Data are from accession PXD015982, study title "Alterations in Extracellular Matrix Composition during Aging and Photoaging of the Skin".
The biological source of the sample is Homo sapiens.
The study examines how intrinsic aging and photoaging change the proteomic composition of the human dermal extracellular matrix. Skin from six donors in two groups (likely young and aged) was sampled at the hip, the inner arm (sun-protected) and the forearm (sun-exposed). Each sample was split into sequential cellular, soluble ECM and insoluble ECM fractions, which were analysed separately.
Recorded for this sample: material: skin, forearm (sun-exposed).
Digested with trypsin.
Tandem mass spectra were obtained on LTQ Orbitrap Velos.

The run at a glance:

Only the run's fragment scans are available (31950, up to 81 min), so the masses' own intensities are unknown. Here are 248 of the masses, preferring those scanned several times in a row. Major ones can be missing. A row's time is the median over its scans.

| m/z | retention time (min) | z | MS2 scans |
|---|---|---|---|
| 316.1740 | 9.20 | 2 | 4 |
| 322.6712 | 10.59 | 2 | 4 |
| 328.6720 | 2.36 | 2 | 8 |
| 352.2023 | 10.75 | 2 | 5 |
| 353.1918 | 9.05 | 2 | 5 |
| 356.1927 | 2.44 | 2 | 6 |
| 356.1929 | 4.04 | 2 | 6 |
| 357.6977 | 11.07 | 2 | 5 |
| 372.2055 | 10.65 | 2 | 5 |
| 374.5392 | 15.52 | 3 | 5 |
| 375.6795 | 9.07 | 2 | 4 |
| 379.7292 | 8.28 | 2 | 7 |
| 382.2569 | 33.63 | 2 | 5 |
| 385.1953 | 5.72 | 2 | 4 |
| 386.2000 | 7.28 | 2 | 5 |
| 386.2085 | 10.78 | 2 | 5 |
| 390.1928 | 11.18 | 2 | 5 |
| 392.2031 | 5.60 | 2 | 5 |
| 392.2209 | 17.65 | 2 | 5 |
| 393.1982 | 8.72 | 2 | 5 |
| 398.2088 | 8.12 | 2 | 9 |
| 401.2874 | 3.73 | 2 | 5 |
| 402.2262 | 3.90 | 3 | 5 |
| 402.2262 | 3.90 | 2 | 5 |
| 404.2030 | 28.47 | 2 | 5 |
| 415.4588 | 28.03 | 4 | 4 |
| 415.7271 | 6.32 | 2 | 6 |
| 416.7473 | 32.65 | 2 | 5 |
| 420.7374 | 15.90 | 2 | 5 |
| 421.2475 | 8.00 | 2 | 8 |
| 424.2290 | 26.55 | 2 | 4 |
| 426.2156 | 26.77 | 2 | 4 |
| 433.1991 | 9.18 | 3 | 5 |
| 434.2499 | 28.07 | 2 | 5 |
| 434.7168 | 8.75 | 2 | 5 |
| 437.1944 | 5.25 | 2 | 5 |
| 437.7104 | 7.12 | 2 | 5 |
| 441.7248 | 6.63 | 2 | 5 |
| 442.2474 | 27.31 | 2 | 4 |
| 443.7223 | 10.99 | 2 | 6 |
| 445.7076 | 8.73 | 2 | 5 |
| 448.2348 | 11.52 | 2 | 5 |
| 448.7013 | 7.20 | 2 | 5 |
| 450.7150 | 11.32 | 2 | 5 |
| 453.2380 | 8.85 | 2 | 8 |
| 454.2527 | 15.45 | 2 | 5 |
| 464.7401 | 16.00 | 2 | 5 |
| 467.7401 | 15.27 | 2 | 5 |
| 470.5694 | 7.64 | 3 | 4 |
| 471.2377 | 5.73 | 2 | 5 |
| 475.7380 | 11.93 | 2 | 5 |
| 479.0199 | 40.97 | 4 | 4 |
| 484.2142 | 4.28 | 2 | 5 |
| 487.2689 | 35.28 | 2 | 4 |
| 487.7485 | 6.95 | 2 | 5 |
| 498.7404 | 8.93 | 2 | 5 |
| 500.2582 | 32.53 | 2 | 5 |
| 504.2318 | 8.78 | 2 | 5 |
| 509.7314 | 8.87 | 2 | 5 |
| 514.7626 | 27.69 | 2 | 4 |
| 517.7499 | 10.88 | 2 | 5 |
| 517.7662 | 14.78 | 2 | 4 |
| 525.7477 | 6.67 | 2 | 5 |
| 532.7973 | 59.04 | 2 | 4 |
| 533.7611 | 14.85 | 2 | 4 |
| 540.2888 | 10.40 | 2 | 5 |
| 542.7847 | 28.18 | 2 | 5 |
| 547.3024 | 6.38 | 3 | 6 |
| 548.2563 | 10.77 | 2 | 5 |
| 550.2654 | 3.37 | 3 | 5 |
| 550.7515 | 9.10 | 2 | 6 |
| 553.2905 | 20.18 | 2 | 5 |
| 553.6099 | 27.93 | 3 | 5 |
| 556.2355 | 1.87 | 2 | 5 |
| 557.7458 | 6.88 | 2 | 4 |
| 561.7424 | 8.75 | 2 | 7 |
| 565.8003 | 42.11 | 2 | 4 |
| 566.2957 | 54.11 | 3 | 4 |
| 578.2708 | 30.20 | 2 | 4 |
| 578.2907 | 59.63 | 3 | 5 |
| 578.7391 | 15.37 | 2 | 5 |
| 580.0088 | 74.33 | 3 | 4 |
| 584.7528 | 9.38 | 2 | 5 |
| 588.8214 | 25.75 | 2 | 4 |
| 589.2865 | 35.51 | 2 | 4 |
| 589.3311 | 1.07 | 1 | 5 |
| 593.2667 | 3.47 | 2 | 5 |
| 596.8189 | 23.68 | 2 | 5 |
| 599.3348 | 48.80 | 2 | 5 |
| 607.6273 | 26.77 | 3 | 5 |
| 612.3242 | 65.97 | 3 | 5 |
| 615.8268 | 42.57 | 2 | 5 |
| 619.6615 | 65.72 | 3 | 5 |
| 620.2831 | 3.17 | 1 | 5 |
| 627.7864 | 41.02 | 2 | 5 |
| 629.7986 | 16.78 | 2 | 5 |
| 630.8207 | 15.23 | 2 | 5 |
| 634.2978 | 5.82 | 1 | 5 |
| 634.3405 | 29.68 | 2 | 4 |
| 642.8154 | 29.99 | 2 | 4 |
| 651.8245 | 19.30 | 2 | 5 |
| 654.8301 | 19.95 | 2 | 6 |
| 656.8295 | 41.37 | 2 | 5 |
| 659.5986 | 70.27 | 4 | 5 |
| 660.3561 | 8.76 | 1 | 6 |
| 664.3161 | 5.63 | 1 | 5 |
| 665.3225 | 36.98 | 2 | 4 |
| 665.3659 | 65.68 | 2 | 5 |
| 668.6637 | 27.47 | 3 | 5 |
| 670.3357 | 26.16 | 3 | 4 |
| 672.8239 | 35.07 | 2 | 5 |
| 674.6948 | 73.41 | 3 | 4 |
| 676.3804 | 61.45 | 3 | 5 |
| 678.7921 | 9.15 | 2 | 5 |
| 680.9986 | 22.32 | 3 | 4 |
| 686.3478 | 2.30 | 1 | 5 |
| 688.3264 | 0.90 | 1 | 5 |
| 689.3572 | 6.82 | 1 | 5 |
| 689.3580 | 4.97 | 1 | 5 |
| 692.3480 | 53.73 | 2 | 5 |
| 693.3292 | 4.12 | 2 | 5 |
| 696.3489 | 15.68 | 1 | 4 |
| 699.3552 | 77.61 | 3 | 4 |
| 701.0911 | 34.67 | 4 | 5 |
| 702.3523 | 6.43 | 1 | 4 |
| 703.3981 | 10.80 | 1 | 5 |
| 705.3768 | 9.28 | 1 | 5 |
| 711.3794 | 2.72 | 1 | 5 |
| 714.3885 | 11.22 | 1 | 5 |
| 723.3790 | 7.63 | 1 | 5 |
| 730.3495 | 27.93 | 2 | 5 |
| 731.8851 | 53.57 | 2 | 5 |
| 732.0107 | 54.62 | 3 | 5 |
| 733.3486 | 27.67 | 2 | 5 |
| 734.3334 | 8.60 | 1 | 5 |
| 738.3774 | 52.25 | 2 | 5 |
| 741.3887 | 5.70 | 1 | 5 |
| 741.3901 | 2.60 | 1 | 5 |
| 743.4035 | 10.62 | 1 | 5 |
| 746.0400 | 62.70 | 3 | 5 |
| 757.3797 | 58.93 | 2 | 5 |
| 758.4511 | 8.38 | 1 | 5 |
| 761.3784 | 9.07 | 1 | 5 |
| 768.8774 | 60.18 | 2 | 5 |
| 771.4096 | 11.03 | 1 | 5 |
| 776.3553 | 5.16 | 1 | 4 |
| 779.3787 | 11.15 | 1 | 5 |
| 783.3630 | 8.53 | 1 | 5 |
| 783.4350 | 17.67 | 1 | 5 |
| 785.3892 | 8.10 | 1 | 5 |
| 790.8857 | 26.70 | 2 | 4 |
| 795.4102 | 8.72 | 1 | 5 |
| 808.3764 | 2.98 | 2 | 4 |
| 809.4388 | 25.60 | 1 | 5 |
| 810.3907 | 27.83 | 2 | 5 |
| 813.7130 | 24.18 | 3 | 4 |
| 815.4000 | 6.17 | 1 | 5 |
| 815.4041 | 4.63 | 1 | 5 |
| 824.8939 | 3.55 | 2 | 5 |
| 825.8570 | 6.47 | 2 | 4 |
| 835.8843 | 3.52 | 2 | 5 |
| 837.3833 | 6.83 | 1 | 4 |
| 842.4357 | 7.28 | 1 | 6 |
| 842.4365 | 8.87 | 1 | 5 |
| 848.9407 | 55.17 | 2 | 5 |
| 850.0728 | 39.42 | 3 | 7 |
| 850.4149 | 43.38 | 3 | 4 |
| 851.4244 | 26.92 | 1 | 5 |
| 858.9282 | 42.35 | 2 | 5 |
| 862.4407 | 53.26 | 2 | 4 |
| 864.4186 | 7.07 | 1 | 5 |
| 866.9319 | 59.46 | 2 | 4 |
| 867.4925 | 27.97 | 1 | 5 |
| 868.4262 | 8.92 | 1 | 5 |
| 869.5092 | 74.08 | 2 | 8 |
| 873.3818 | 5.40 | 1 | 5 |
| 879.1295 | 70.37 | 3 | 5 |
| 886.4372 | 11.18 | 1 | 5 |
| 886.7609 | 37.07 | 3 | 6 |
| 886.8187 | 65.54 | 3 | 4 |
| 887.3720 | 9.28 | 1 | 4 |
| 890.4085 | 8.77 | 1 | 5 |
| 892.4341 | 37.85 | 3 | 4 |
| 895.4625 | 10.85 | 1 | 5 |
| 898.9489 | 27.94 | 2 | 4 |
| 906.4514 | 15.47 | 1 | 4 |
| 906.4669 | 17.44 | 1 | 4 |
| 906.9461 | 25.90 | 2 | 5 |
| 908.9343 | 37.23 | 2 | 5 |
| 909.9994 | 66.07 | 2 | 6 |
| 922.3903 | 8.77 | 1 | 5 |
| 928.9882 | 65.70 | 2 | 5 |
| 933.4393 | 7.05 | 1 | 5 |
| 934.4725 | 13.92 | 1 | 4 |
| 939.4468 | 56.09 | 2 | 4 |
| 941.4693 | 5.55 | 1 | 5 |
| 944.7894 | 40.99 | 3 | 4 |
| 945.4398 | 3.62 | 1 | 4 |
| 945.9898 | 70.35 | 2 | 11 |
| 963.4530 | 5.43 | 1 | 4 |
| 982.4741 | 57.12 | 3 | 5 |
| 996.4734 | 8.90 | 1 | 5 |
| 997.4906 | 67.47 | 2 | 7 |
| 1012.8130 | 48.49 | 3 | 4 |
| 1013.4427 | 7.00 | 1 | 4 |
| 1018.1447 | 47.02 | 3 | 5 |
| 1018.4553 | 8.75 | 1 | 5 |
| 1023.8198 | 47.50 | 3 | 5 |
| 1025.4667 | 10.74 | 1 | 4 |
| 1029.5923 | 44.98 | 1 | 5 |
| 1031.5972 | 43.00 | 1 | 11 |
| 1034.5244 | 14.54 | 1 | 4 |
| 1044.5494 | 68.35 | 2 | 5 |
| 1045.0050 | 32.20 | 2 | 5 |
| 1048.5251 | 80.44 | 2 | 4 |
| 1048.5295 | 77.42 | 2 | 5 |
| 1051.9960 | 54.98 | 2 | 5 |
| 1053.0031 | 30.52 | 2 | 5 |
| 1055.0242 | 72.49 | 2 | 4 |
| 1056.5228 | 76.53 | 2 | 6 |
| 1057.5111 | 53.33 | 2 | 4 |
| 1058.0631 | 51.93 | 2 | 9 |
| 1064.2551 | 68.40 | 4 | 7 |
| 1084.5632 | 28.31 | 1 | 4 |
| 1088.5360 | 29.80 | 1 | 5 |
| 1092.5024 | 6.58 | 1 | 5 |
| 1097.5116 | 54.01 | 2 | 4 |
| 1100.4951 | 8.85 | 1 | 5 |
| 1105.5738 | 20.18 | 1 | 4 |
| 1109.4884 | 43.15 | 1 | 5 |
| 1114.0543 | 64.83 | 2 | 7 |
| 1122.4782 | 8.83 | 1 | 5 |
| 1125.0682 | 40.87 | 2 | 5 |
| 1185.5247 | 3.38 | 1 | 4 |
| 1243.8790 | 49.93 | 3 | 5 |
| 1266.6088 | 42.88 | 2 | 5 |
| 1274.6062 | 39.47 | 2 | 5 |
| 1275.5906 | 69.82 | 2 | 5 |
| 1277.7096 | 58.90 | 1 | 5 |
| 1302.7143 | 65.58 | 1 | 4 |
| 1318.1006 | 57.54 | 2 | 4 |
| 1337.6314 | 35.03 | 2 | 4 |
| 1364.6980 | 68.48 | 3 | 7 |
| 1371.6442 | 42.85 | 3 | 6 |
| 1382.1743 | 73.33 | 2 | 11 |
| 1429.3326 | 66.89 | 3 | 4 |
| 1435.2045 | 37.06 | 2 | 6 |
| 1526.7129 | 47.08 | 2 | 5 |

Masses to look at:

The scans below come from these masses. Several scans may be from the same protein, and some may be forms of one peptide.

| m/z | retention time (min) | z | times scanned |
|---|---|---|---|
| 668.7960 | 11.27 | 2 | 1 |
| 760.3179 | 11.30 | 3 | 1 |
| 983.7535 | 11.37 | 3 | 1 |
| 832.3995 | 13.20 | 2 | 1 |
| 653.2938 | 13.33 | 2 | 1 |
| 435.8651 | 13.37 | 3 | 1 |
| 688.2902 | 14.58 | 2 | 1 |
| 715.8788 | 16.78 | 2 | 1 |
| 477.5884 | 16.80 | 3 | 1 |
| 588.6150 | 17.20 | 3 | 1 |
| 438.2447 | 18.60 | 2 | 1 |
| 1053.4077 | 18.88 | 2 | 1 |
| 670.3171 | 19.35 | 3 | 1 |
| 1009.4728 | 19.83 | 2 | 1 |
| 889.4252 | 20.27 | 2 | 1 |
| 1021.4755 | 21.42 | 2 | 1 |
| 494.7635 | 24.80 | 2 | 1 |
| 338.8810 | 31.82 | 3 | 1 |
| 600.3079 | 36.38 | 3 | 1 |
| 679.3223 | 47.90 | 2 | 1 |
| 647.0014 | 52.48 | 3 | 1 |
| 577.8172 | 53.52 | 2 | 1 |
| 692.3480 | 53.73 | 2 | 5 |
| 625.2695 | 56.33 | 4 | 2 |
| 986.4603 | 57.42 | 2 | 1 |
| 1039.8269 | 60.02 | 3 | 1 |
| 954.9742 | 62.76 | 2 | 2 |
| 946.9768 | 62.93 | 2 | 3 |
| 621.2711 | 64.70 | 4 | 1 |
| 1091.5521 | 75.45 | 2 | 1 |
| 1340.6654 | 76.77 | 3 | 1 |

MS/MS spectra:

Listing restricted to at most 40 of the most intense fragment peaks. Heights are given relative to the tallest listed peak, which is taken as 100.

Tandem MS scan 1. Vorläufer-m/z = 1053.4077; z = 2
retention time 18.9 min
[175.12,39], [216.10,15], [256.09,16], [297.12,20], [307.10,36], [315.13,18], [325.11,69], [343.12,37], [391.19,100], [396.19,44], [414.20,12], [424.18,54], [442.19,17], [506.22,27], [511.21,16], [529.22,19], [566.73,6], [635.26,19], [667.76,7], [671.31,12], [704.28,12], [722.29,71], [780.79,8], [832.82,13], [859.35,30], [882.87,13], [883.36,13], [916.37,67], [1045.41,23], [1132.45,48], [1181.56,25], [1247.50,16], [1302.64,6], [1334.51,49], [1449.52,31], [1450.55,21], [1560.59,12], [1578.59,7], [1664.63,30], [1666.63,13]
Peaks accounted for: y1 (175.12), int SQ (216.10), b3 (256.09), a4 (315.13), b4-H2O (325.11), b4 (343.12), y3 (391.19), a5 (414.20), b5-H2O (424.18), b5 (442.19), y4 (506.22), b6-H2O (511.21), b6 (529.22), y10^2 (566.73), y5 (635.26), y12^2 (667.76), y6-H2O (704.28), y6 (722.29), y14-NH3^2 (780.79), y15^2 (832.82), y8 (916.37), y9 (1045.41), y10 (1132.45), y12 (1334.51), y13 (1449.52), y15 (1664.63)
Matches: {"(pyro)-QGSSVSQDSDSEGHSEDSER": "99%"}

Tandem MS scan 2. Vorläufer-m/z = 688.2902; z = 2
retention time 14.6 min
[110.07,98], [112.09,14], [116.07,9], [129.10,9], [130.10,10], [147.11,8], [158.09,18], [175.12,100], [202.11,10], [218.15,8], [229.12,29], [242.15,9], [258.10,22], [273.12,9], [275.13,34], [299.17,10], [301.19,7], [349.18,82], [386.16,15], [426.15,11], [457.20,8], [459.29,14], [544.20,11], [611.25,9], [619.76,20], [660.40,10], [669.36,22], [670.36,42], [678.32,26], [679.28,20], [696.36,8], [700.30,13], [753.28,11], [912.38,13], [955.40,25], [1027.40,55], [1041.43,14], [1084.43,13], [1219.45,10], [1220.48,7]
Peaks accounted for: imm(H) (110.07), imm(R-NH3) (112.09), y1-NH3 (158.09), y1 (175.12), b2 (275.13), y3 (349.18), b3 (426.15), y11-NH3^2 (611.25), y11^2 (619.76), precursor-H2O^2 (679.28), b9 (1027.40), y10-NH3 (1084.43)
Matches: {"HHEAASWADSSR and a sodium ion in place of a proton (+21.982 Da), position not fixed by the fragments": "90%"}

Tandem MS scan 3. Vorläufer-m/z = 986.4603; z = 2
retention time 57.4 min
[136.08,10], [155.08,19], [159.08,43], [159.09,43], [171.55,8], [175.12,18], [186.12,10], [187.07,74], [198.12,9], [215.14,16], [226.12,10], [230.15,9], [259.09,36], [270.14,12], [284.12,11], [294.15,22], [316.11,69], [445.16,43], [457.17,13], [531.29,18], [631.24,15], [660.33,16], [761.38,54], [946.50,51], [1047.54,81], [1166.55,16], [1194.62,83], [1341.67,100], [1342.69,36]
Peaks accounted for: a2 (159.08), imm(W) (159.09), y1 (175.12), b2 (187.07), int EE (259.09), b3 (316.11), b4 (445.16), y4 (531.29), b5 (631.24), y5 (660.33), y6 (761.38), y7 (946.50), y8 (1047.54), y9 (1194.62), y10 (1341.67)
Matches: {"DAEEWFFTK(cam)TEELNR": "90%"}

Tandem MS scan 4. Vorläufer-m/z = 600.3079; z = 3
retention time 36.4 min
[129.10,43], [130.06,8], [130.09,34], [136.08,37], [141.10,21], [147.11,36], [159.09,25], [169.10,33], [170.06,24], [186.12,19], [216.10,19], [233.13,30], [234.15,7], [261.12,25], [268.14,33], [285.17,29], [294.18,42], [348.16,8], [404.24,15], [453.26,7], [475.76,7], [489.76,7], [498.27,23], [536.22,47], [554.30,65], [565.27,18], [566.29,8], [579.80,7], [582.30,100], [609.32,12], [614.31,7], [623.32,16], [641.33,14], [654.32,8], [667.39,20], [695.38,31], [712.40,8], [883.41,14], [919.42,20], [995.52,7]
Peaks accounted for: y1-H2O (129.10), y1-NH3 (130.09), imm(Y) (136.08), int PA-CO (141.10), y1 (147.11), int PA (169.10), int PY-CO (233.13), int PY (261.12), b2-NH3 (268.14), b2 (285.17), y2 (294.18), int YSP (348.16), b4 (453.26), b8-NH3^2 (489.76), b8^2 (498.27), y4 (554.30), b5-NH3 (565.27), b9^2 (579.80), b5 (582.30), y9^2 (609.32), b10-H2O^2 (614.31), b10^2 (623.32), y5 (641.33), a6 (667.39), b6 (695.38), y7 (919.42), b8 (995.52)
Matches: {"QRPAEIK(cam)DYSPYFK": "75%", "something unlisted": "25%"}

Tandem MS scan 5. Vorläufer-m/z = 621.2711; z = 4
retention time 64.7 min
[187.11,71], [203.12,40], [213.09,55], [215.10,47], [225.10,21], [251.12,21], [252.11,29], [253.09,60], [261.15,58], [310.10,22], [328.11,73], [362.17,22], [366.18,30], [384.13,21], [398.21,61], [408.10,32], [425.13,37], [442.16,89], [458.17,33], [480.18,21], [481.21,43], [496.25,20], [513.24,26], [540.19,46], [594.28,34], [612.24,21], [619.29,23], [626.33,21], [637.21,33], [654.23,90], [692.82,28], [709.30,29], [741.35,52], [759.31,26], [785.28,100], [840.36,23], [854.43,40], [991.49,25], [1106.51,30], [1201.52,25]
Peaks accounted for: int VD-CO (187.11), int PD (213.09), int VD (215.10), int DH-CO (225.10), int HN (252.11), int DH (253.09), y2 (261.15), b3-NH3 (310.10), int PDD (328.11), y6-H2O^2 (362.17), int DHL (366.18), int MDH (384.13), y3 (398.21), b4-NH3 (425.13), b4 (442.16), int DHLD (481.21), y8^2 (496.25), y4 (513.24), int PDDPD (540.19), y10^2 (619.29), y5 (626.33), b6-NH3 (637.21), b6 (654.23), y11^2 (692.82), y6 (741.35), b7 (785.28), y7 (854.43), y8 (991.49), y9 (1106.51)
Matches: {"NPDDPDMVDVFMDHLDIDHNK": "99%"}

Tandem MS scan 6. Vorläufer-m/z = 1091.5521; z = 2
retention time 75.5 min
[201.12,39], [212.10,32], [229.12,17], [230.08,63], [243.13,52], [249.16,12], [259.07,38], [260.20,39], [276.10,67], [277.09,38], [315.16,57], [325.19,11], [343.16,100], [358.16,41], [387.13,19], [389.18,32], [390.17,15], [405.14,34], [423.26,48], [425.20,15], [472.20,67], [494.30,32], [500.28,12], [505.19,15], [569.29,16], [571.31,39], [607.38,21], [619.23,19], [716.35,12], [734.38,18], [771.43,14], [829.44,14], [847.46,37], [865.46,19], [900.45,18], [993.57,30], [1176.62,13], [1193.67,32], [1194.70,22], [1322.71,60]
Peaks accounted for: int SL (201.12), int DL (229.12), b2 (230.08), int LE (243.13), int EM(ox)-H2O (259.07), y2 (260.20), int M(ox)Q (276.10), int EM(ox) (277.09), a3 (315.16), b3 (343.16), int DLE (358.16), int EM(ox)Q-H2O (387.13), int M(ox)QI (389.18), int LEM(ox) (390.17), int EM(ox)Q (405.14), y3 (423.26), b4 (472.20), y4 (494.30), int DLEM(ox) (505.19), y5 (607.38), b5 (619.23), y7-H2O (847.46), y7 (865.46), y8 (993.57), y10 (1193.67), y11 (1322.71)
Matches: {"(carb)-ADLEM(ox)QIESLKEELAYLK": "90%"}

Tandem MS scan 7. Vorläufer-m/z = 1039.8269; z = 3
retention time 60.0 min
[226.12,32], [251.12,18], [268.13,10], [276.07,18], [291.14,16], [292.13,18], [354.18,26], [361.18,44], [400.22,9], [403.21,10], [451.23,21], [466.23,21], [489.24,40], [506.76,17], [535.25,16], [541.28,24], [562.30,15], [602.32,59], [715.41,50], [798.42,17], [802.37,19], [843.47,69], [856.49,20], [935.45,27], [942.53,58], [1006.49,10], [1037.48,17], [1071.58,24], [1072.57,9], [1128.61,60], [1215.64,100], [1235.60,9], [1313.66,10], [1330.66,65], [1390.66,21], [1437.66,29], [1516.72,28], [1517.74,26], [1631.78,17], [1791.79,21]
Peaks accounted for: int PQ (226.12), int C(cam)D (276.07), b3-H2O (291.14), b3-NH3 (292.13), int PQQ (354.18), y3 (361.18), int PPQQ (451.23), y4 (489.24), int PLHVD (562.30), y5 (602.32), y6 (715.41), y7 (843.47), y8 (942.53), y9 (1071.58), y10 (1128.61), y11 (1215.64), y12-NH3 (1313.66), y12 (1330.66), y13 (1516.72), y14 (1631.78), y15 (1791.79)
Matches: {"NPPQQPLHVDSIC(cam)DWDSGEVQLLQGER": "99%"}

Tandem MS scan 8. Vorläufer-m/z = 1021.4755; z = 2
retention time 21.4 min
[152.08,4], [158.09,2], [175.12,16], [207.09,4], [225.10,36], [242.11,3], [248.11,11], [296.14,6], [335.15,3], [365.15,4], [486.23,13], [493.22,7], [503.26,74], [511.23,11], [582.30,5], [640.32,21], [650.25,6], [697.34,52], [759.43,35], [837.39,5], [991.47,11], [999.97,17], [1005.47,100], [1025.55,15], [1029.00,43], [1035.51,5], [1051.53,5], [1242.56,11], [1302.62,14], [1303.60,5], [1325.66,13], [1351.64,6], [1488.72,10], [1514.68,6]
Peaks accounted for: y1-NH3 (158.09), y1 (175.12), b2-H2O (207.09), b2 (225.10), int PGS (242.11), b3 (296.14), b4-H2O (365.15), y5-NH3 (486.23), b5-H2O (493.22), y5 (503.26), b5 (511.23), y6 (640.32), y7 (697.34), y13-NH3 (1351.64), y14-NH3 (1514.68)
Matches: {"HSASQYGQ(deam)DTIRGHPGSSR": "90%"}

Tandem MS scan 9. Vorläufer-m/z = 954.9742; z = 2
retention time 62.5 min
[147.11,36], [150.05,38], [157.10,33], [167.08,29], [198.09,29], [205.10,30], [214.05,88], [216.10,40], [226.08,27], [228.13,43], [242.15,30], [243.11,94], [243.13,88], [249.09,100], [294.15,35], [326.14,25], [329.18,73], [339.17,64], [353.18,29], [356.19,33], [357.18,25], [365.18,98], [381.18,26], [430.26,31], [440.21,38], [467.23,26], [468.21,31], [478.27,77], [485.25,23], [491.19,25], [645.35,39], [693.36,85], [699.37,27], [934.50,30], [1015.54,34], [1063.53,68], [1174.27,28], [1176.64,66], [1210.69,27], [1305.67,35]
Peaks accounted for: y1 (147.11), b2 (249.09), int LQS (329.18), int NLE-H2O (339.17), int QNL (356.19), int NLE (357.18), y3 (365.18), y4 (478.27), b4 (491.19), y6 (693.36), y8 (934.50), y9 (1063.53), y10 (1176.64), y11 (1305.67)
Matches: {"TM(ox)QNLEIELQSQLSMK": "99%"}

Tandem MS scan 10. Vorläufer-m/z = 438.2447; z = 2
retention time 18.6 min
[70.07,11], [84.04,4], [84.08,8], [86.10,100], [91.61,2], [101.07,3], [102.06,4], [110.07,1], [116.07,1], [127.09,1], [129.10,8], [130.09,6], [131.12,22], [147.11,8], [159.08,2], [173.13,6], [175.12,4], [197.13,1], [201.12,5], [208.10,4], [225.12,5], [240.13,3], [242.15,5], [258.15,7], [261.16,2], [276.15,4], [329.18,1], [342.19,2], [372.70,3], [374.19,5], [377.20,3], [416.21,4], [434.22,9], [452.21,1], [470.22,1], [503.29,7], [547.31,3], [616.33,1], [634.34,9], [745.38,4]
Peaks accounted for: imm(E-H2O) (84.04), imm(K-NH3) (84.08), imm(L/I) (86.10), imm(Q) (101.07), imm(E) (102.06), y1-H2O (129.10), y1-NH3 (130.09), y1 (147.11), int GT (159.08), int SL-CO (173.13), int SL (201.12), b2-NH3 (225.12), b2 (242.15), y2-H2O (258.15), y2 (276.15), b3 (329.18), y7-H2O^2 (372.70), y3 (377.20), y4-H2O (416.21), y4 (434.22), y5 (547.31), y6-H2O (616.33), y6 (634.34), y7-NH3 (745.38)
Matches: {"LQSLGTEK": "99%"}

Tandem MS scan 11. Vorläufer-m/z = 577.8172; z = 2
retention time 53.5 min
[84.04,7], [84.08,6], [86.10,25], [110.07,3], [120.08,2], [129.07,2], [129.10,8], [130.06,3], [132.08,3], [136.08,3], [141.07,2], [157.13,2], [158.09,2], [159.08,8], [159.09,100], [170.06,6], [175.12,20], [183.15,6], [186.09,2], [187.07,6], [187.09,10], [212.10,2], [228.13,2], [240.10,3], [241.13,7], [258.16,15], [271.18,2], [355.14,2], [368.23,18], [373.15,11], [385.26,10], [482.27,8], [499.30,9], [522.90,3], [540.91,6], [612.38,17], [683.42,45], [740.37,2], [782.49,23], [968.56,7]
Peaks accounted for: imm(E-H2O) (84.04), imm(L/I) (86.10), y1-NH3 (158.09), a2 (159.08), imm(W) (159.09), y1 (175.12), b2 (187.07), int NP (212.10), int LN (228.13), y2-NH3 (271.18), b3-H2O (355.14), y3-NH3 (368.23), b3 (373.15), y3 (385.26), y4-NH3 (482.27), y4 (499.30), y5 (612.38), y6 (683.42), y7 (782.49), y8 (968.56)
Matches: {"GEWVALNPLR": "99%"}

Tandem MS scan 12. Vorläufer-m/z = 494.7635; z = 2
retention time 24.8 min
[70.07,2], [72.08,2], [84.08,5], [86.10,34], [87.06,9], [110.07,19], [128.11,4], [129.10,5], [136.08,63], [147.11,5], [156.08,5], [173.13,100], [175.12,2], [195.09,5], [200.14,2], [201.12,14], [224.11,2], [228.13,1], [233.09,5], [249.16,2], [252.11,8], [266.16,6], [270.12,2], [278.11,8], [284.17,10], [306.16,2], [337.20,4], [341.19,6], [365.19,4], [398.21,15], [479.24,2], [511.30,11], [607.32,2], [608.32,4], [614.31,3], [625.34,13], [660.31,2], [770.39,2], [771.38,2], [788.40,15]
Peaks accounted for: imm(K-NH3) (84.08), imm(L/I) (86.10), imm(N) (87.06), imm(H) (110.07), y1-H2O (129.10), imm(Y) (136.08), y1 (147.11), a2 (173.13), int GH (195.09), int NL-CO (200.14), b2 (201.12), int NL (228.13), int GGH (252.11), y2-H2O (266.16), int YN (278.11), y2 (284.17), y3 (341.19), int LGGH (365.19), y4 (398.21), y5 (511.30), y6-NH3 (608.32), y6 (625.34), y7-NH3 (771.38), y7 (788.40)
Matches: {"SLYNLGGHK": "99%"}

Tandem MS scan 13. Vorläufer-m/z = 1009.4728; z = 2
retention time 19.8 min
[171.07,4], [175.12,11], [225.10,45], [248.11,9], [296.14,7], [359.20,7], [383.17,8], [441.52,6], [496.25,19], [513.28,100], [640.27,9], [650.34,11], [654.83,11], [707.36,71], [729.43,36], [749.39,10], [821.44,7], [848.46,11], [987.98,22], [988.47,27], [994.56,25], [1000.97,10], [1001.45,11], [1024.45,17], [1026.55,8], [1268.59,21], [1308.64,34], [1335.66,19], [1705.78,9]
Peaks accounted for: y1 (175.12), b2 (225.10), b3 (296.14), y3 (359.20), b4 (383.17), y5-NH3 (496.25), y5 (513.28), b6 (640.27), y6 (650.34), y7 (707.36), precursor-NH3^2 (1000.97), y16-NH3 (1705.78)
Matches: {"HSASQEGQ(deam)DTIRGHPGPSR": "80%", "HSASQ(deam)EGQDTIRGHPGPSR": "10%"}

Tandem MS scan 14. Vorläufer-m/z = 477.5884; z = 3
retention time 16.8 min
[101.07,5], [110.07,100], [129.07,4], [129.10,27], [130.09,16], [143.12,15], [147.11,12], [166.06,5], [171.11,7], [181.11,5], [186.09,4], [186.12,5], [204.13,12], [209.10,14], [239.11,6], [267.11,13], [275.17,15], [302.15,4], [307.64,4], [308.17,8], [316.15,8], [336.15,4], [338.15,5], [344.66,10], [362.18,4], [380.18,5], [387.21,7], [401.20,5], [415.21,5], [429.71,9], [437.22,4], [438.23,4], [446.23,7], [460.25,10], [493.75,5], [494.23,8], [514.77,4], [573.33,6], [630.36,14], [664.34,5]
Peaks accounted for: imm(Q) (101.07), imm(H) (110.07), int AG (129.07), y1-H2O (129.10), y1-NH3 (130.09), a2 (143.12), y1 (147.11), b2 (171.11), int AH-CO (181.11), int GQ (186.09), y2-H2O (186.12), y2 (204.13), int AH (209.10), int HE-CO (239.11), int HE (267.11), y3 (275.17), b3 (308.17), int AHE (338.15), b7^2 (401.20), b8^2 (429.71), b4 (437.22), y5 (460.25), int HEIN (494.23), b10^2 (514.77), y6 (573.33), y7 (630.36), b6 (664.34)
Matches: {"VAHEINHGIGQAGK": "99%"}

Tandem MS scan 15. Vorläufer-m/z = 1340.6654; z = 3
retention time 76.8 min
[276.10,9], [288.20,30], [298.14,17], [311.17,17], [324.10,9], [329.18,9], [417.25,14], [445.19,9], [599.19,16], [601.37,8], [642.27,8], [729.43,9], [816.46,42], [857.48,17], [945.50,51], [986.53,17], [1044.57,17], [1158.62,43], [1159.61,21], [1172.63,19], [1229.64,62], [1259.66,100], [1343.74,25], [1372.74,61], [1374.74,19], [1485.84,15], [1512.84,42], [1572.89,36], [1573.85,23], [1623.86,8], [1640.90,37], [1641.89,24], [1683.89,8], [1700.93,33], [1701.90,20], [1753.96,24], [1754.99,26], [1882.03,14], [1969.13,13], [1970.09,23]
Peaks accounted for: y2 (288.20), b3-H2O (298.14), int NTL-H2O (311.17), int NTL (329.18), y3 (417.25), b4 (445.19), y5 (601.37), b6-H2O (642.27), y6 (729.43), y7 (816.46), y8 (945.50), y9 (1044.57), y10 (1158.62), y11 (1259.66), y12 (1372.74), y13 (1485.84), y14 (1572.89), y15-NH3 (1683.89), y15 (1700.93)
Matches: {"DSLENTLTESEAHYSSQLSQVQSLITNVESQLAEIR": "90%"}

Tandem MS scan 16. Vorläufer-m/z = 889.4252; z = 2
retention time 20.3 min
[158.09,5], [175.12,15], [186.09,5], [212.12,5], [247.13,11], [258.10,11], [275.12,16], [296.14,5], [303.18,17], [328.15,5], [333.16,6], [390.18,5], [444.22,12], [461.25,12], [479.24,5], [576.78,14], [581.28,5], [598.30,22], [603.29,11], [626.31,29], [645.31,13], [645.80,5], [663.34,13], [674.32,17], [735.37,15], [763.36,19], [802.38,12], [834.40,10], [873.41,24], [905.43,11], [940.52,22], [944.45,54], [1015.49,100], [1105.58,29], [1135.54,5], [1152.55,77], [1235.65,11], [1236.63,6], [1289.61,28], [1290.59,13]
Peaks accounted for: nothing assigned
Matches: no reliable match

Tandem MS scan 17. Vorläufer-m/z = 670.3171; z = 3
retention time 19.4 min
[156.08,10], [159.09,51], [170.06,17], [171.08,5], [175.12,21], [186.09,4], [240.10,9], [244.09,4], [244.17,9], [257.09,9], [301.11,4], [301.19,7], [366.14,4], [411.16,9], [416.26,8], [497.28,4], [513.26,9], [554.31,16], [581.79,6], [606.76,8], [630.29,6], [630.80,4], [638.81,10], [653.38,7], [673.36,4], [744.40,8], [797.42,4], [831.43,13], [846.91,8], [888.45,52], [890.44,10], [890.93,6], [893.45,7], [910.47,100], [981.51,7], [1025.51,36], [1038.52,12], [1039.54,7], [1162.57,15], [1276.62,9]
Peaks accounted for: imm(W) (159.09), y1 (175.12), y3 (416.26), y9^2 (513.26), y10^2 (581.79), y5 (673.36), y6 (744.40), y7 (831.43), y8 (888.45), y9 (1025.51), y10 (1162.57)
Matches: {"WSGSASRN(deam)HHGSAQEQLR": "45%", "WSGSASRNHHGSAQEQLR with an M+1 precursor": "45%"}

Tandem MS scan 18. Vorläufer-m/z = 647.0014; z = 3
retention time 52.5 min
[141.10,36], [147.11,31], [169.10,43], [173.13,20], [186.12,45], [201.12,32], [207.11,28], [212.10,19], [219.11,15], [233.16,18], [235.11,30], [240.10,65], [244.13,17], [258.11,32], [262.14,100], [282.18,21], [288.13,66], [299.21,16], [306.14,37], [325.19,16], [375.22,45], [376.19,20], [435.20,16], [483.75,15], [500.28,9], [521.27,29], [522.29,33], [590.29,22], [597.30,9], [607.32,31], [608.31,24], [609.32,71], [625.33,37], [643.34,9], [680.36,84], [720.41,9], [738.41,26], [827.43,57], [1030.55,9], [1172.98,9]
Peaks accounted for: y1 (147.11), int SL-CO (173.13), int SL (201.12), int SF-CO (207.11), int FA (219.11), int SF (235.11), b2-H2O (240.10), y2-H2O (244.13), b2 (258.11), y2 (262.14), int FAS-H2O (288.13), int IK(cam) (299.21), int FAS (306.14), y3 (375.22), int FID (376.19), b8-H2O^2 (483.75), int K(cam)SLN (500.28), y4 (522.29), y5 (609.32), b5-H2O (625.33), b5 (643.34), y6 (680.36), b6-H2O (738.41), y7 (827.43)
Matches: {"EQIK(cam)SLNNQFASFIDK": "70%", "something unlisted": "30%"}

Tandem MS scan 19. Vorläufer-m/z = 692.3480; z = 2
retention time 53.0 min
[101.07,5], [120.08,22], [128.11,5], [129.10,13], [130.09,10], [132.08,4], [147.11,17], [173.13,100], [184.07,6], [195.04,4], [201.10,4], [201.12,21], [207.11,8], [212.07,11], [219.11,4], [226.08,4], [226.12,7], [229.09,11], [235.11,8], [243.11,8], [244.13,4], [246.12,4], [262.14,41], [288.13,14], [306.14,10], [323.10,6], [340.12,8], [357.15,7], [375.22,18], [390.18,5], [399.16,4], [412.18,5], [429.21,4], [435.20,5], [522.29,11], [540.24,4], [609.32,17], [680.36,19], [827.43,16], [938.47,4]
Peaks accounted for: imm(Q) (101.07), imm(F) (120.08), y1-H2O (129.10), y1-NH3 (130.09), y1 (147.11), a2 (173.13), int NN-CO (201.10), b2 (201.12), int SF-CO (207.11), int FA (219.11), int NN (229.09), int SF (235.11), int NQ (243.11), y2-H2O (244.13), y2 (262.14), int FAS-H2O (288.13), int FAS (306.14), int NNQ (357.15), y3 (375.22), int NQF (390.18), b4-NH3 (412.18), b4 (429.21), y4 (522.29), b5-NH3 (540.24), y5 (609.32), y6 (680.36), y7 (827.43), y8-NH3 (938.47)
Matches: {"SLNNQFASFIDK": "99%"}

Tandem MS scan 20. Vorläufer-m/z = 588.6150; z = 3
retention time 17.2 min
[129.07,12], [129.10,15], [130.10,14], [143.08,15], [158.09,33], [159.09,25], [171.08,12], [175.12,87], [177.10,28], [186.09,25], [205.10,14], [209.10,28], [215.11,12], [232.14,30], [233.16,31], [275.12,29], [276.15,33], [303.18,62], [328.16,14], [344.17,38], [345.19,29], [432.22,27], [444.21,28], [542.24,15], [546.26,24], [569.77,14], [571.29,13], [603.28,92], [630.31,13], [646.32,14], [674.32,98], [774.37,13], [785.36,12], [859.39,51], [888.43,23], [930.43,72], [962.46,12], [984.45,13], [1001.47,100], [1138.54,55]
Peaks accounted for: int AG (129.07), int AA (143.08), y1-NH3 (158.09), y1 (175.12), a2 (177.10), int GQ (186.09), b2 (205.10), int HA (209.10), y2-NH3 (215.11), y2 (232.14), int HH (275.12), y3 (303.18), y4 (432.22), b9-H2O^2 (444.21), y5 (546.26), y12^2 (569.77), y6 (603.28), y7 (674.32), y8-NH3 (785.36), y9 (859.39), y10 (930.43), b10 (962.46), y11-NH3 (984.45), y11 (1001.47), y12 (1138.54)
Matches: {"FGQGVHHAAGQAGNEAGR": "99%"}

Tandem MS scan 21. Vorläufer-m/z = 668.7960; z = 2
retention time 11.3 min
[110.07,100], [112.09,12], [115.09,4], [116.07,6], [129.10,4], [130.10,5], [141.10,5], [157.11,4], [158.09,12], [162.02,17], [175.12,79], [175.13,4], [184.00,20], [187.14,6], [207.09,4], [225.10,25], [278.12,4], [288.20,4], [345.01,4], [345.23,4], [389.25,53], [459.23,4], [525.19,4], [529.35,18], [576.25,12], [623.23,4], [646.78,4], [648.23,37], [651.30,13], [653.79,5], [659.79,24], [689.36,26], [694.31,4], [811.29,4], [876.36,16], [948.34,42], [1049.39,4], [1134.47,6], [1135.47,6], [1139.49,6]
Peaks accounted for: imm(H) (110.07), imm(R-NH3) (112.09), y1-H2O (157.11), y1-NH3 (158.09), y1 (175.12), b2-H2O (207.09), b2 (225.10), b3-H2O (278.12), y2 (288.20), y3 (389.25), b10^2 (525.19), b6 (648.23), precursor-H2O^2 (659.79), y6 (689.36), b9 (948.34), b10 (1049.39)
Matches: {"HSASQDGQDTIR and a sodium ion in place of a proton (+21.982 Da), position not fixed by the fragments": "40%", "something unlisted": "60%"}

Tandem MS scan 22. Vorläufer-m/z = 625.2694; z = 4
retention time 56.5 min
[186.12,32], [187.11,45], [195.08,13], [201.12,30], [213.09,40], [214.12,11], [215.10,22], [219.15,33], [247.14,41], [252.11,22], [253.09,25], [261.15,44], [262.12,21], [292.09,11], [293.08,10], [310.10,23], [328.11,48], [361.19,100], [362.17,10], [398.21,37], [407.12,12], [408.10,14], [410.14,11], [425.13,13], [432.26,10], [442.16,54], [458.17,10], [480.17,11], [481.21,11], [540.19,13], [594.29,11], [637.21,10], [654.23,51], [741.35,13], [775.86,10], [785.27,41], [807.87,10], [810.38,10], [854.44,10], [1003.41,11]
Compared with scan 5, this peptide measures about 15.99 Da heavier. The peaks in common include scan 5's b4, b6, b7, y2, y3, y6 and y7.
Peaks accounted for: b2-NH3 (195.08), y2 (261.15), b3-NH3 (310.10), int PDD (328.11), y6-H2O^2 (362.17), y3 (398.21), int FM(ox)D (410.14), b4-NH3 (425.13), b4 (442.16), int DHLD (481.21), int PDDPD (540.19), b6-NH3 (637.21), b6 (654.23), y6 (741.35), y13-CH4SO^2 (775.86), b7 (785.27), y13^2 (807.87), y7 (854.44)
Matches: {"NPDDPDMVDVFM(ox)DHLDIDHNK": "90%"}

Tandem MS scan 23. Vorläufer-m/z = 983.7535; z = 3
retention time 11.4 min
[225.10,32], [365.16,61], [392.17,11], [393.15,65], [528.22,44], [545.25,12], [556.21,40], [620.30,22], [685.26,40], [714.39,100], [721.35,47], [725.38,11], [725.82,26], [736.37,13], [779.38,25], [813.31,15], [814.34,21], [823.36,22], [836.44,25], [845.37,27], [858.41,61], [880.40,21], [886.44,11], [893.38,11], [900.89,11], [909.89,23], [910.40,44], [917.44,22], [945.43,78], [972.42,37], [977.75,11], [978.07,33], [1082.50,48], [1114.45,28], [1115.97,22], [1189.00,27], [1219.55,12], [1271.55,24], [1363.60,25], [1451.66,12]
Peaks accounted for: int SH (225.10), b4-H2O (392.17), b4-NH3 (393.15), b5-NH3 (556.21), y5 (620.30), b6-NH3 (685.26), y6 (721.35), y13^2 (725.82), b7-NH3 (813.31), y7 (858.41), y17-H2O^2 (900.89), y17^2 (909.89), y17^2+i (910.40), y8 (945.43), precursor-H2O^3 (977.75), precursor-NH3^3 (978.07), y9 (1082.50), b10-NH3 (1114.45), y21-NH3^2 (1115.97), y22^2 (1189.00), y10 (1219.55), y12 (1363.60)
Matches: {"QGSHYEQSVDSSGHSGSHHSHTTSQER": "90%"}

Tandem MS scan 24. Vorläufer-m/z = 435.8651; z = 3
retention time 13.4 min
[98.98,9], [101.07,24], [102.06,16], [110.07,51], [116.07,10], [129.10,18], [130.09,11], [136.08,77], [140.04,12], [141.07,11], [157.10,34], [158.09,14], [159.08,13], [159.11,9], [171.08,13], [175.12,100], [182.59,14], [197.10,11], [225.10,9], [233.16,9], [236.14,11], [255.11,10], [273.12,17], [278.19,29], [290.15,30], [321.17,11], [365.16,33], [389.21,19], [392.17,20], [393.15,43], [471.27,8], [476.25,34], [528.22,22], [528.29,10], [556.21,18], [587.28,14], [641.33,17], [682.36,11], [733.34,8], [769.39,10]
Peaks accounted for: a1 (101.07), imm(E) (102.06), imm(H) (110.07), imm(Y) (136.08), a2 (158.09), y1 (175.12), int SH-CO (197.10), int SH (225.10), b3-H2O (255.11), b3 (273.12), y2 (290.15), y3 (389.21), b4-H2O (392.17), b4-NH3 (393.15), y4 (476.25), b5-NH3 (556.21), y5-NH3 (587.28), y6 (733.34)
Matches: {"QGSHYEQSVDR": "95%"}

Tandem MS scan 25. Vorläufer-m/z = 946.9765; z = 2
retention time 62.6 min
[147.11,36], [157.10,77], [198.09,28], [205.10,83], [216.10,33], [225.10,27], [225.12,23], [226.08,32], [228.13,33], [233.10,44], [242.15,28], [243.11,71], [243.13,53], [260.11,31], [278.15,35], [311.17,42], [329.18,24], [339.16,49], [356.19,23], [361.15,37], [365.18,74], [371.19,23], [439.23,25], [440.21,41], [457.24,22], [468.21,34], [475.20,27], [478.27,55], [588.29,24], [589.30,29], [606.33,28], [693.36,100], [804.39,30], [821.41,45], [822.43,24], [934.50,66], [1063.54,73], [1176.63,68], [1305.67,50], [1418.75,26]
Relative to scan 9, this peptide measures about 16.00 Da lighter. The peaks in common include scan 9's y1, y3, y4, y6, y8, y9, y10 and y11. Shifted by that mass: that scan's b2 to 233.10, b4 to 475.20.
Peaks accounted for: y1 (147.11), int QS-H2O (198.09), a2 (205.10), int QS (216.10), int LE-H2O (225.12), int NL (228.13), b2 (233.10), int LQ (242.15), int QN (243.11), int LE (243.13), int MQ (260.11), y2 (278.15), int LQS-H2O (311.17), int LQS (329.18), int QNL (356.19), b3 (361.15), y3 (365.18), int ELQ (371.19), int LQSQ (457.24), b4 (475.20), y4 (478.27), y5-NH3 (589.30), y5 (606.33), y6 (693.36), y7-NH3 (804.39), y7 (821.41), y8 (934.50), y9 (1063.54), y10 (1176.63), y11 (1305.67), y12 (1418.75)
Matches: {"TMQNLEIELQSQLSMK": "99%"}

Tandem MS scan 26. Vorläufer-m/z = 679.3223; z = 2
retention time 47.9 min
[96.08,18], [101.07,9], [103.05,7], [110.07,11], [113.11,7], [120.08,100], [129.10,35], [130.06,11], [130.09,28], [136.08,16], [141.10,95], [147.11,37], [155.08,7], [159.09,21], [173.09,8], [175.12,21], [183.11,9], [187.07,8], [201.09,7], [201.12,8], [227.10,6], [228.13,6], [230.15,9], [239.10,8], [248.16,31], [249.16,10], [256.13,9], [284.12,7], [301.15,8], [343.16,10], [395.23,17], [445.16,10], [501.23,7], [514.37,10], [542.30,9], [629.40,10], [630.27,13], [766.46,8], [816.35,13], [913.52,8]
Peaks accounted for: imm(F) (120.08), y1-H2O (129.10), y1-NH3 (130.09), y1 (147.11), imm(W) (159.09), int AE-CO (173.09), int DA (187.07), int AE (201.09), y2-H2O (230.15), y2 (248.16), b2-NH3 (284.12), b2 (301.15), y3 (395.23), b4 (501.23), y4 (542.30), b5 (630.27), b6 (816.35)
Matches: {"K(cam)DAEEWFFTK": "45%", "KD(cam)AEEWFFTK": "15%", "(cam)-KDAEEWFFTK": "10%", "something unlisted": "30%"}

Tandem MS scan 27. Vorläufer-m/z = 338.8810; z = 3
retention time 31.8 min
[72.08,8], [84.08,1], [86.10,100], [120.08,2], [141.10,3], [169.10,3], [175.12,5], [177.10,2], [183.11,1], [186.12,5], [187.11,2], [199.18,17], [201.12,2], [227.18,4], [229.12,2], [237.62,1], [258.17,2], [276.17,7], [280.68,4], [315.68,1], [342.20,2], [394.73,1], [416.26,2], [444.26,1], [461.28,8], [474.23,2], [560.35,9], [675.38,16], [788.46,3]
Peaks accounted for: imm(V) (72.08), imm(L/I) (86.10), y1 (175.12), a2 (199.18), int LD-CO (201.12), b2 (227.18), int LD (229.12), y2 (276.17), y4^2 (280.68), int LLD (342.20), y6^2 (394.73), y3-NH3 (444.26), y3 (461.28), y4 (560.35), y5 (675.38), y6 (788.46)
Matches: {"ILLDVK(cam)TR": "90%"}

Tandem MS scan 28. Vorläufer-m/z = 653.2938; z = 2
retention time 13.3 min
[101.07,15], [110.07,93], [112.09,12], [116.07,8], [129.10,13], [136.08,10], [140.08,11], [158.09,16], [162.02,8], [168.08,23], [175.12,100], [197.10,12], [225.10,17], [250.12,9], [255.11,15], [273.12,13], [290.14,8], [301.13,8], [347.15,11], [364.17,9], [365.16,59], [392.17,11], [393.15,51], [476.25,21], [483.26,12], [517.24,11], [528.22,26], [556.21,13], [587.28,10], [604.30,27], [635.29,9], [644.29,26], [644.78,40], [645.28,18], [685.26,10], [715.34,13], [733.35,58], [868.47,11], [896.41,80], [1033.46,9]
The same neutral mass as scan 24, at another charge and at about the same time. Recurring here: scan 24's b3, y1, y2, y4 and y6.
Peaks accounted for: a1 (101.07), imm(H) (110.07), imm(R-NH3) (112.09), imm(Y) (136.08), a2 (158.09), b2-H2O (168.08), y1 (175.12), int SH-CO (197.10), int SH (225.10), b3-H2O (255.11), b3 (273.12), y2 (290.14), int HY (301.13), b4-H2O (392.17), b4-NH3 (393.15), y4 (476.25), y8^2 (517.24), b5-NH3 (556.21), y5-NH3 (587.28), y5 (604.30), precursor-H2O^2 (644.29), precursor-NH3^2 (644.78), y6-H2O (715.34), y6 (733.35), y7 (896.41), y8 (1033.46)
Matches: {"QGSHYEQSVDR": "99%"}

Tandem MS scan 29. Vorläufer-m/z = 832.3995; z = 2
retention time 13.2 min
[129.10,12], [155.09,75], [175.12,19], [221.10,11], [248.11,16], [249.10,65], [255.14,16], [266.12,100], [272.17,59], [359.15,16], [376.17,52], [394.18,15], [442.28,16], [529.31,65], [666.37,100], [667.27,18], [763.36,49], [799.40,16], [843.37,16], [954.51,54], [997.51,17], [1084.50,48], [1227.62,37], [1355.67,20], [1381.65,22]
Peaks accounted for: y1 (175.12), b2-H2O (248.11), b2-NH3 (249.10), y2-NH3 (255.14), b2 (266.12), y2 (272.17), b3-H2O (376.17), b3 (394.18), y4 (442.28), y5 (529.31), y6 (666.37), b6 (667.27)
Matches: {"HQQSADSSRHSGIPR with an M+1 precursor": "75%", "HQQ(deam)SADSSRHSGIPR": "10%"}

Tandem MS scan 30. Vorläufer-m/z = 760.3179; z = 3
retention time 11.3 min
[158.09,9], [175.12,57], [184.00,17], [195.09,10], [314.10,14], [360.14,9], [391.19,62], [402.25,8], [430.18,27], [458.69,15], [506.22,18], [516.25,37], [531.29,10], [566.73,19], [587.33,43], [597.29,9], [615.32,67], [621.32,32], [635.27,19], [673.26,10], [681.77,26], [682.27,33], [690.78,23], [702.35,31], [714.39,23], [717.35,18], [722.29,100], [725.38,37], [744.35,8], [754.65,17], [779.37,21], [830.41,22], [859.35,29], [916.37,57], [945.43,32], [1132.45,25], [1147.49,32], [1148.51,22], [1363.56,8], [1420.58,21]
Against scan 1, this peptide measures about 173.13 Da heavier. Recurring here: scan 1's y1, y3, y4, y5, y6, y8, y10 and y10^2. Moved by the same mass: scan 1's b4 to 516.25 (b5 here), b5 to 615.32 (b6 here), b6 to 702.35 (b7 here).
Peaks accounted for: y1-NH3 (158.09), y1 (175.12), int GH (195.09), y3 (391.19), y7^2 (430.18), y8^2 (458.69), y4 (506.22), b5 (516.25), y10^2 (566.73), a6 (587.33), b6 (615.32), y5 (635.27), b7 (702.35), y6 (722.29), precursor-NH3^3 (754.65), b8 (830.41), y7 (859.35), y8 (916.37), b9 (945.43), y10 (1132.45), b11 (1147.49), b13 (1363.56), b14 (1420.58)
Matches: {"RQGSSVSQDSDSEGHSEDSER": "99%"}

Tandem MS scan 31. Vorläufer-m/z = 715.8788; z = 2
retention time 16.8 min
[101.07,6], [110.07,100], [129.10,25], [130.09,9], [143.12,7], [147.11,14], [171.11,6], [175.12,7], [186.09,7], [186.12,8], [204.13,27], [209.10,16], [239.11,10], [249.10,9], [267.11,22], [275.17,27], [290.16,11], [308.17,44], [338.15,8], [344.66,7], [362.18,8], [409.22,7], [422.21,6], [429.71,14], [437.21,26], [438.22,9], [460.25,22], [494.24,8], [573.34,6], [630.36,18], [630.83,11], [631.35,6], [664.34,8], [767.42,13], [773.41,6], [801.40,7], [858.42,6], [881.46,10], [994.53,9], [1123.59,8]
The same neutral mass as scan 14, in a different charge state and at about the same time. Shared peaks include scan 14's b6, b8^2, y1, y2, y3, y5, y6 and y7.
Peaks accounted for: imm(Q) (101.07), imm(H) (110.07), y1-H2O (129.10), y1-NH3 (130.09), a2 (143.12), y1 (147.11), b2 (171.11), int GQ (186.09), y2-H2O (186.12), y2 (204.13), int AH (209.10), int HE-CO (239.11), int HE-H2O (249.10), int HE (267.11), y3 (275.17), b3-H2O (290.16), b3 (308.17), int AHE (338.15), a4 (409.22), int INHG (422.21), b8^2 (429.71), b4 (437.21), y5 (460.25), int HEIN (494.24), y6 (573.34), y7 (630.36), y12^2 (630.83), b6 (664.34), y8 (767.42), a7 (773.41), b7 (801.40), b8 (858.42), y9 (881.46), y10 (994.53), y11 (1123.59)
Matches: {"VAHEINHGIGQAGK": "99%"}

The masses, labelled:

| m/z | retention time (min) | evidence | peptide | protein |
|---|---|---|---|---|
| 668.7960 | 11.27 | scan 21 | HSASQDGQDTIR, carrying a sodium ion in place of a proton (+21.982 Da) at an undetermined site (only a guess) | FLG, if the peptide is right |
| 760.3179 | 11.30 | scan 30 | RQGSSVSQDSDSEGHSEDSER | FLG |
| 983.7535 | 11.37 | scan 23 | QGSHYEQSVDSSGHSGSHHSHTTSQER | FLG |
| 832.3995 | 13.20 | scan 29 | HQQSADSSRHSGIPR with an M+1 precursor (uncertain) | FLG |
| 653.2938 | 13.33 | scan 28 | QGSHYEQSVDR | FLG |
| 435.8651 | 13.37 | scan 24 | QGSHYEQSVDR | FLG |
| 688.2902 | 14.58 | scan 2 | HHEAASWADSSR, carrying a sodium ion in place of a proton (+21.982 Da) at an undetermined site | FLG |
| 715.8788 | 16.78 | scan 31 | VAHEINHGIGQAGK | SBSN |
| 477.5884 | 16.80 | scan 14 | VAHEINHGIGQAGK | SBSN |
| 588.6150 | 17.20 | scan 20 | FGQGVHHAAGQAGNEAGR | SBSN |
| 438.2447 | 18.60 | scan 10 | LQSLGTEK | EVPL |
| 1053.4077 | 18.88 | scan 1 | (pyro)-QGSSVSQDSDSEGHSEDSER | FLG |
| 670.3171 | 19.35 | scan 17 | WSGSASRN(deam)HHGSAQEQLR (uncertain) | FLG |
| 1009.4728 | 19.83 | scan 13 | HSASQEGQ(deam)DTIRGHPGPSR (uncertain) | FLG |
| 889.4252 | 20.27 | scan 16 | unassigned | - |
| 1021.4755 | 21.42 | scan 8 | HSASQYGQ(deam)DTIRGHPGSSR | FLG |
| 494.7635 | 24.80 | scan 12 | SLYNLGGHK | KRT79 (or a close relative) |
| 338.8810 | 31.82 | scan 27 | ILLDVK(cam)TR | KRT14 (or a close relative) |
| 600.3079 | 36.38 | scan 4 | QRPAEIK(cam)DYSPYFK (uncertain) | KRT14 (or a close relative), if the peptide is right |
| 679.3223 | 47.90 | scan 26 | K(cam)DAEEWFFTK (only a guess) | KRT14 (or a close relative), if the peptide is right |
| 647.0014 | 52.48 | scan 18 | EQIK(cam)SLNNQFASFIDK (uncertain) | KRT1 (or a close relative), if the peptide is right |
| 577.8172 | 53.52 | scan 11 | GEWVALNPLR | CFH |
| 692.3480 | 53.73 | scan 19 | SLNNQFASFIDK | KRT1 (or a close relative) |
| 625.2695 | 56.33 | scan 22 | NPDDPDMVDVFM(ox)DHLDIDHNK | FLG |
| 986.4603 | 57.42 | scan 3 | DAEEWFFTK(cam)TEELNR | KRT14 (or a close relative) |
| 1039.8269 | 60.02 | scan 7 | NPPQQPLHVDSIC(cam)DWDSGEVQLLQGER | EVPL |
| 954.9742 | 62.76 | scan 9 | TM(ox)QNLEIELQSQLSMK | KRT14 (or a close relative) |
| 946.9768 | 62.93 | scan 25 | TMQNLEIELQSQLSMK | KRT14 (or a close relative) |
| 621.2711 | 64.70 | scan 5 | NPDDPDMVDVFMDHLDIDHNK | FLG |
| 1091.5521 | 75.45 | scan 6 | (carb)-ADLEM(ox)QIESLKEELAYLK | KRT14 (or a close relative) |
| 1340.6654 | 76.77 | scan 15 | DSLENTLTESEAHYSSQLSQVQSLITNVESQLAEIR | KRT34 (or a close relative) |

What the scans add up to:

- Scans 1, 2, 5, 8, 13, 17, 22, 23, 24, 28, 29 and 30: 10 peptides of Filaggrin (FLG, P20930). These scans cover residues 47-67, 941-961, 1037-1051, 1237-1248, 1825-1851, 2128-2146, 2583-2600, 3100-3118 and 3446-3456 of its 4061 residues. Scan 21 may belong here too.
- Scans 3, 6, 9, 25 and 27: 4 peptides of Keratin, type I cytoskeletal 14 (KRT14, P02533). These scans cover residues 233-250, 301-315, 337-352 and 400-407 of its 472 residues. 1 of the peptides could also come from a close relative. Scans 4 and 26 may belong here too.
- Scans 7 and 10: 2 peptides of Envoplakin (EVPL, Q92817). These scans cover residues 410-436 and 576-583 of its 2033 residues.
- Scans 14, 20 and 31: 2 peptides of Suprabasin (SBSN, Q6UWP8). These scans cover residues 97-110 and 170-187 of its 590 residues.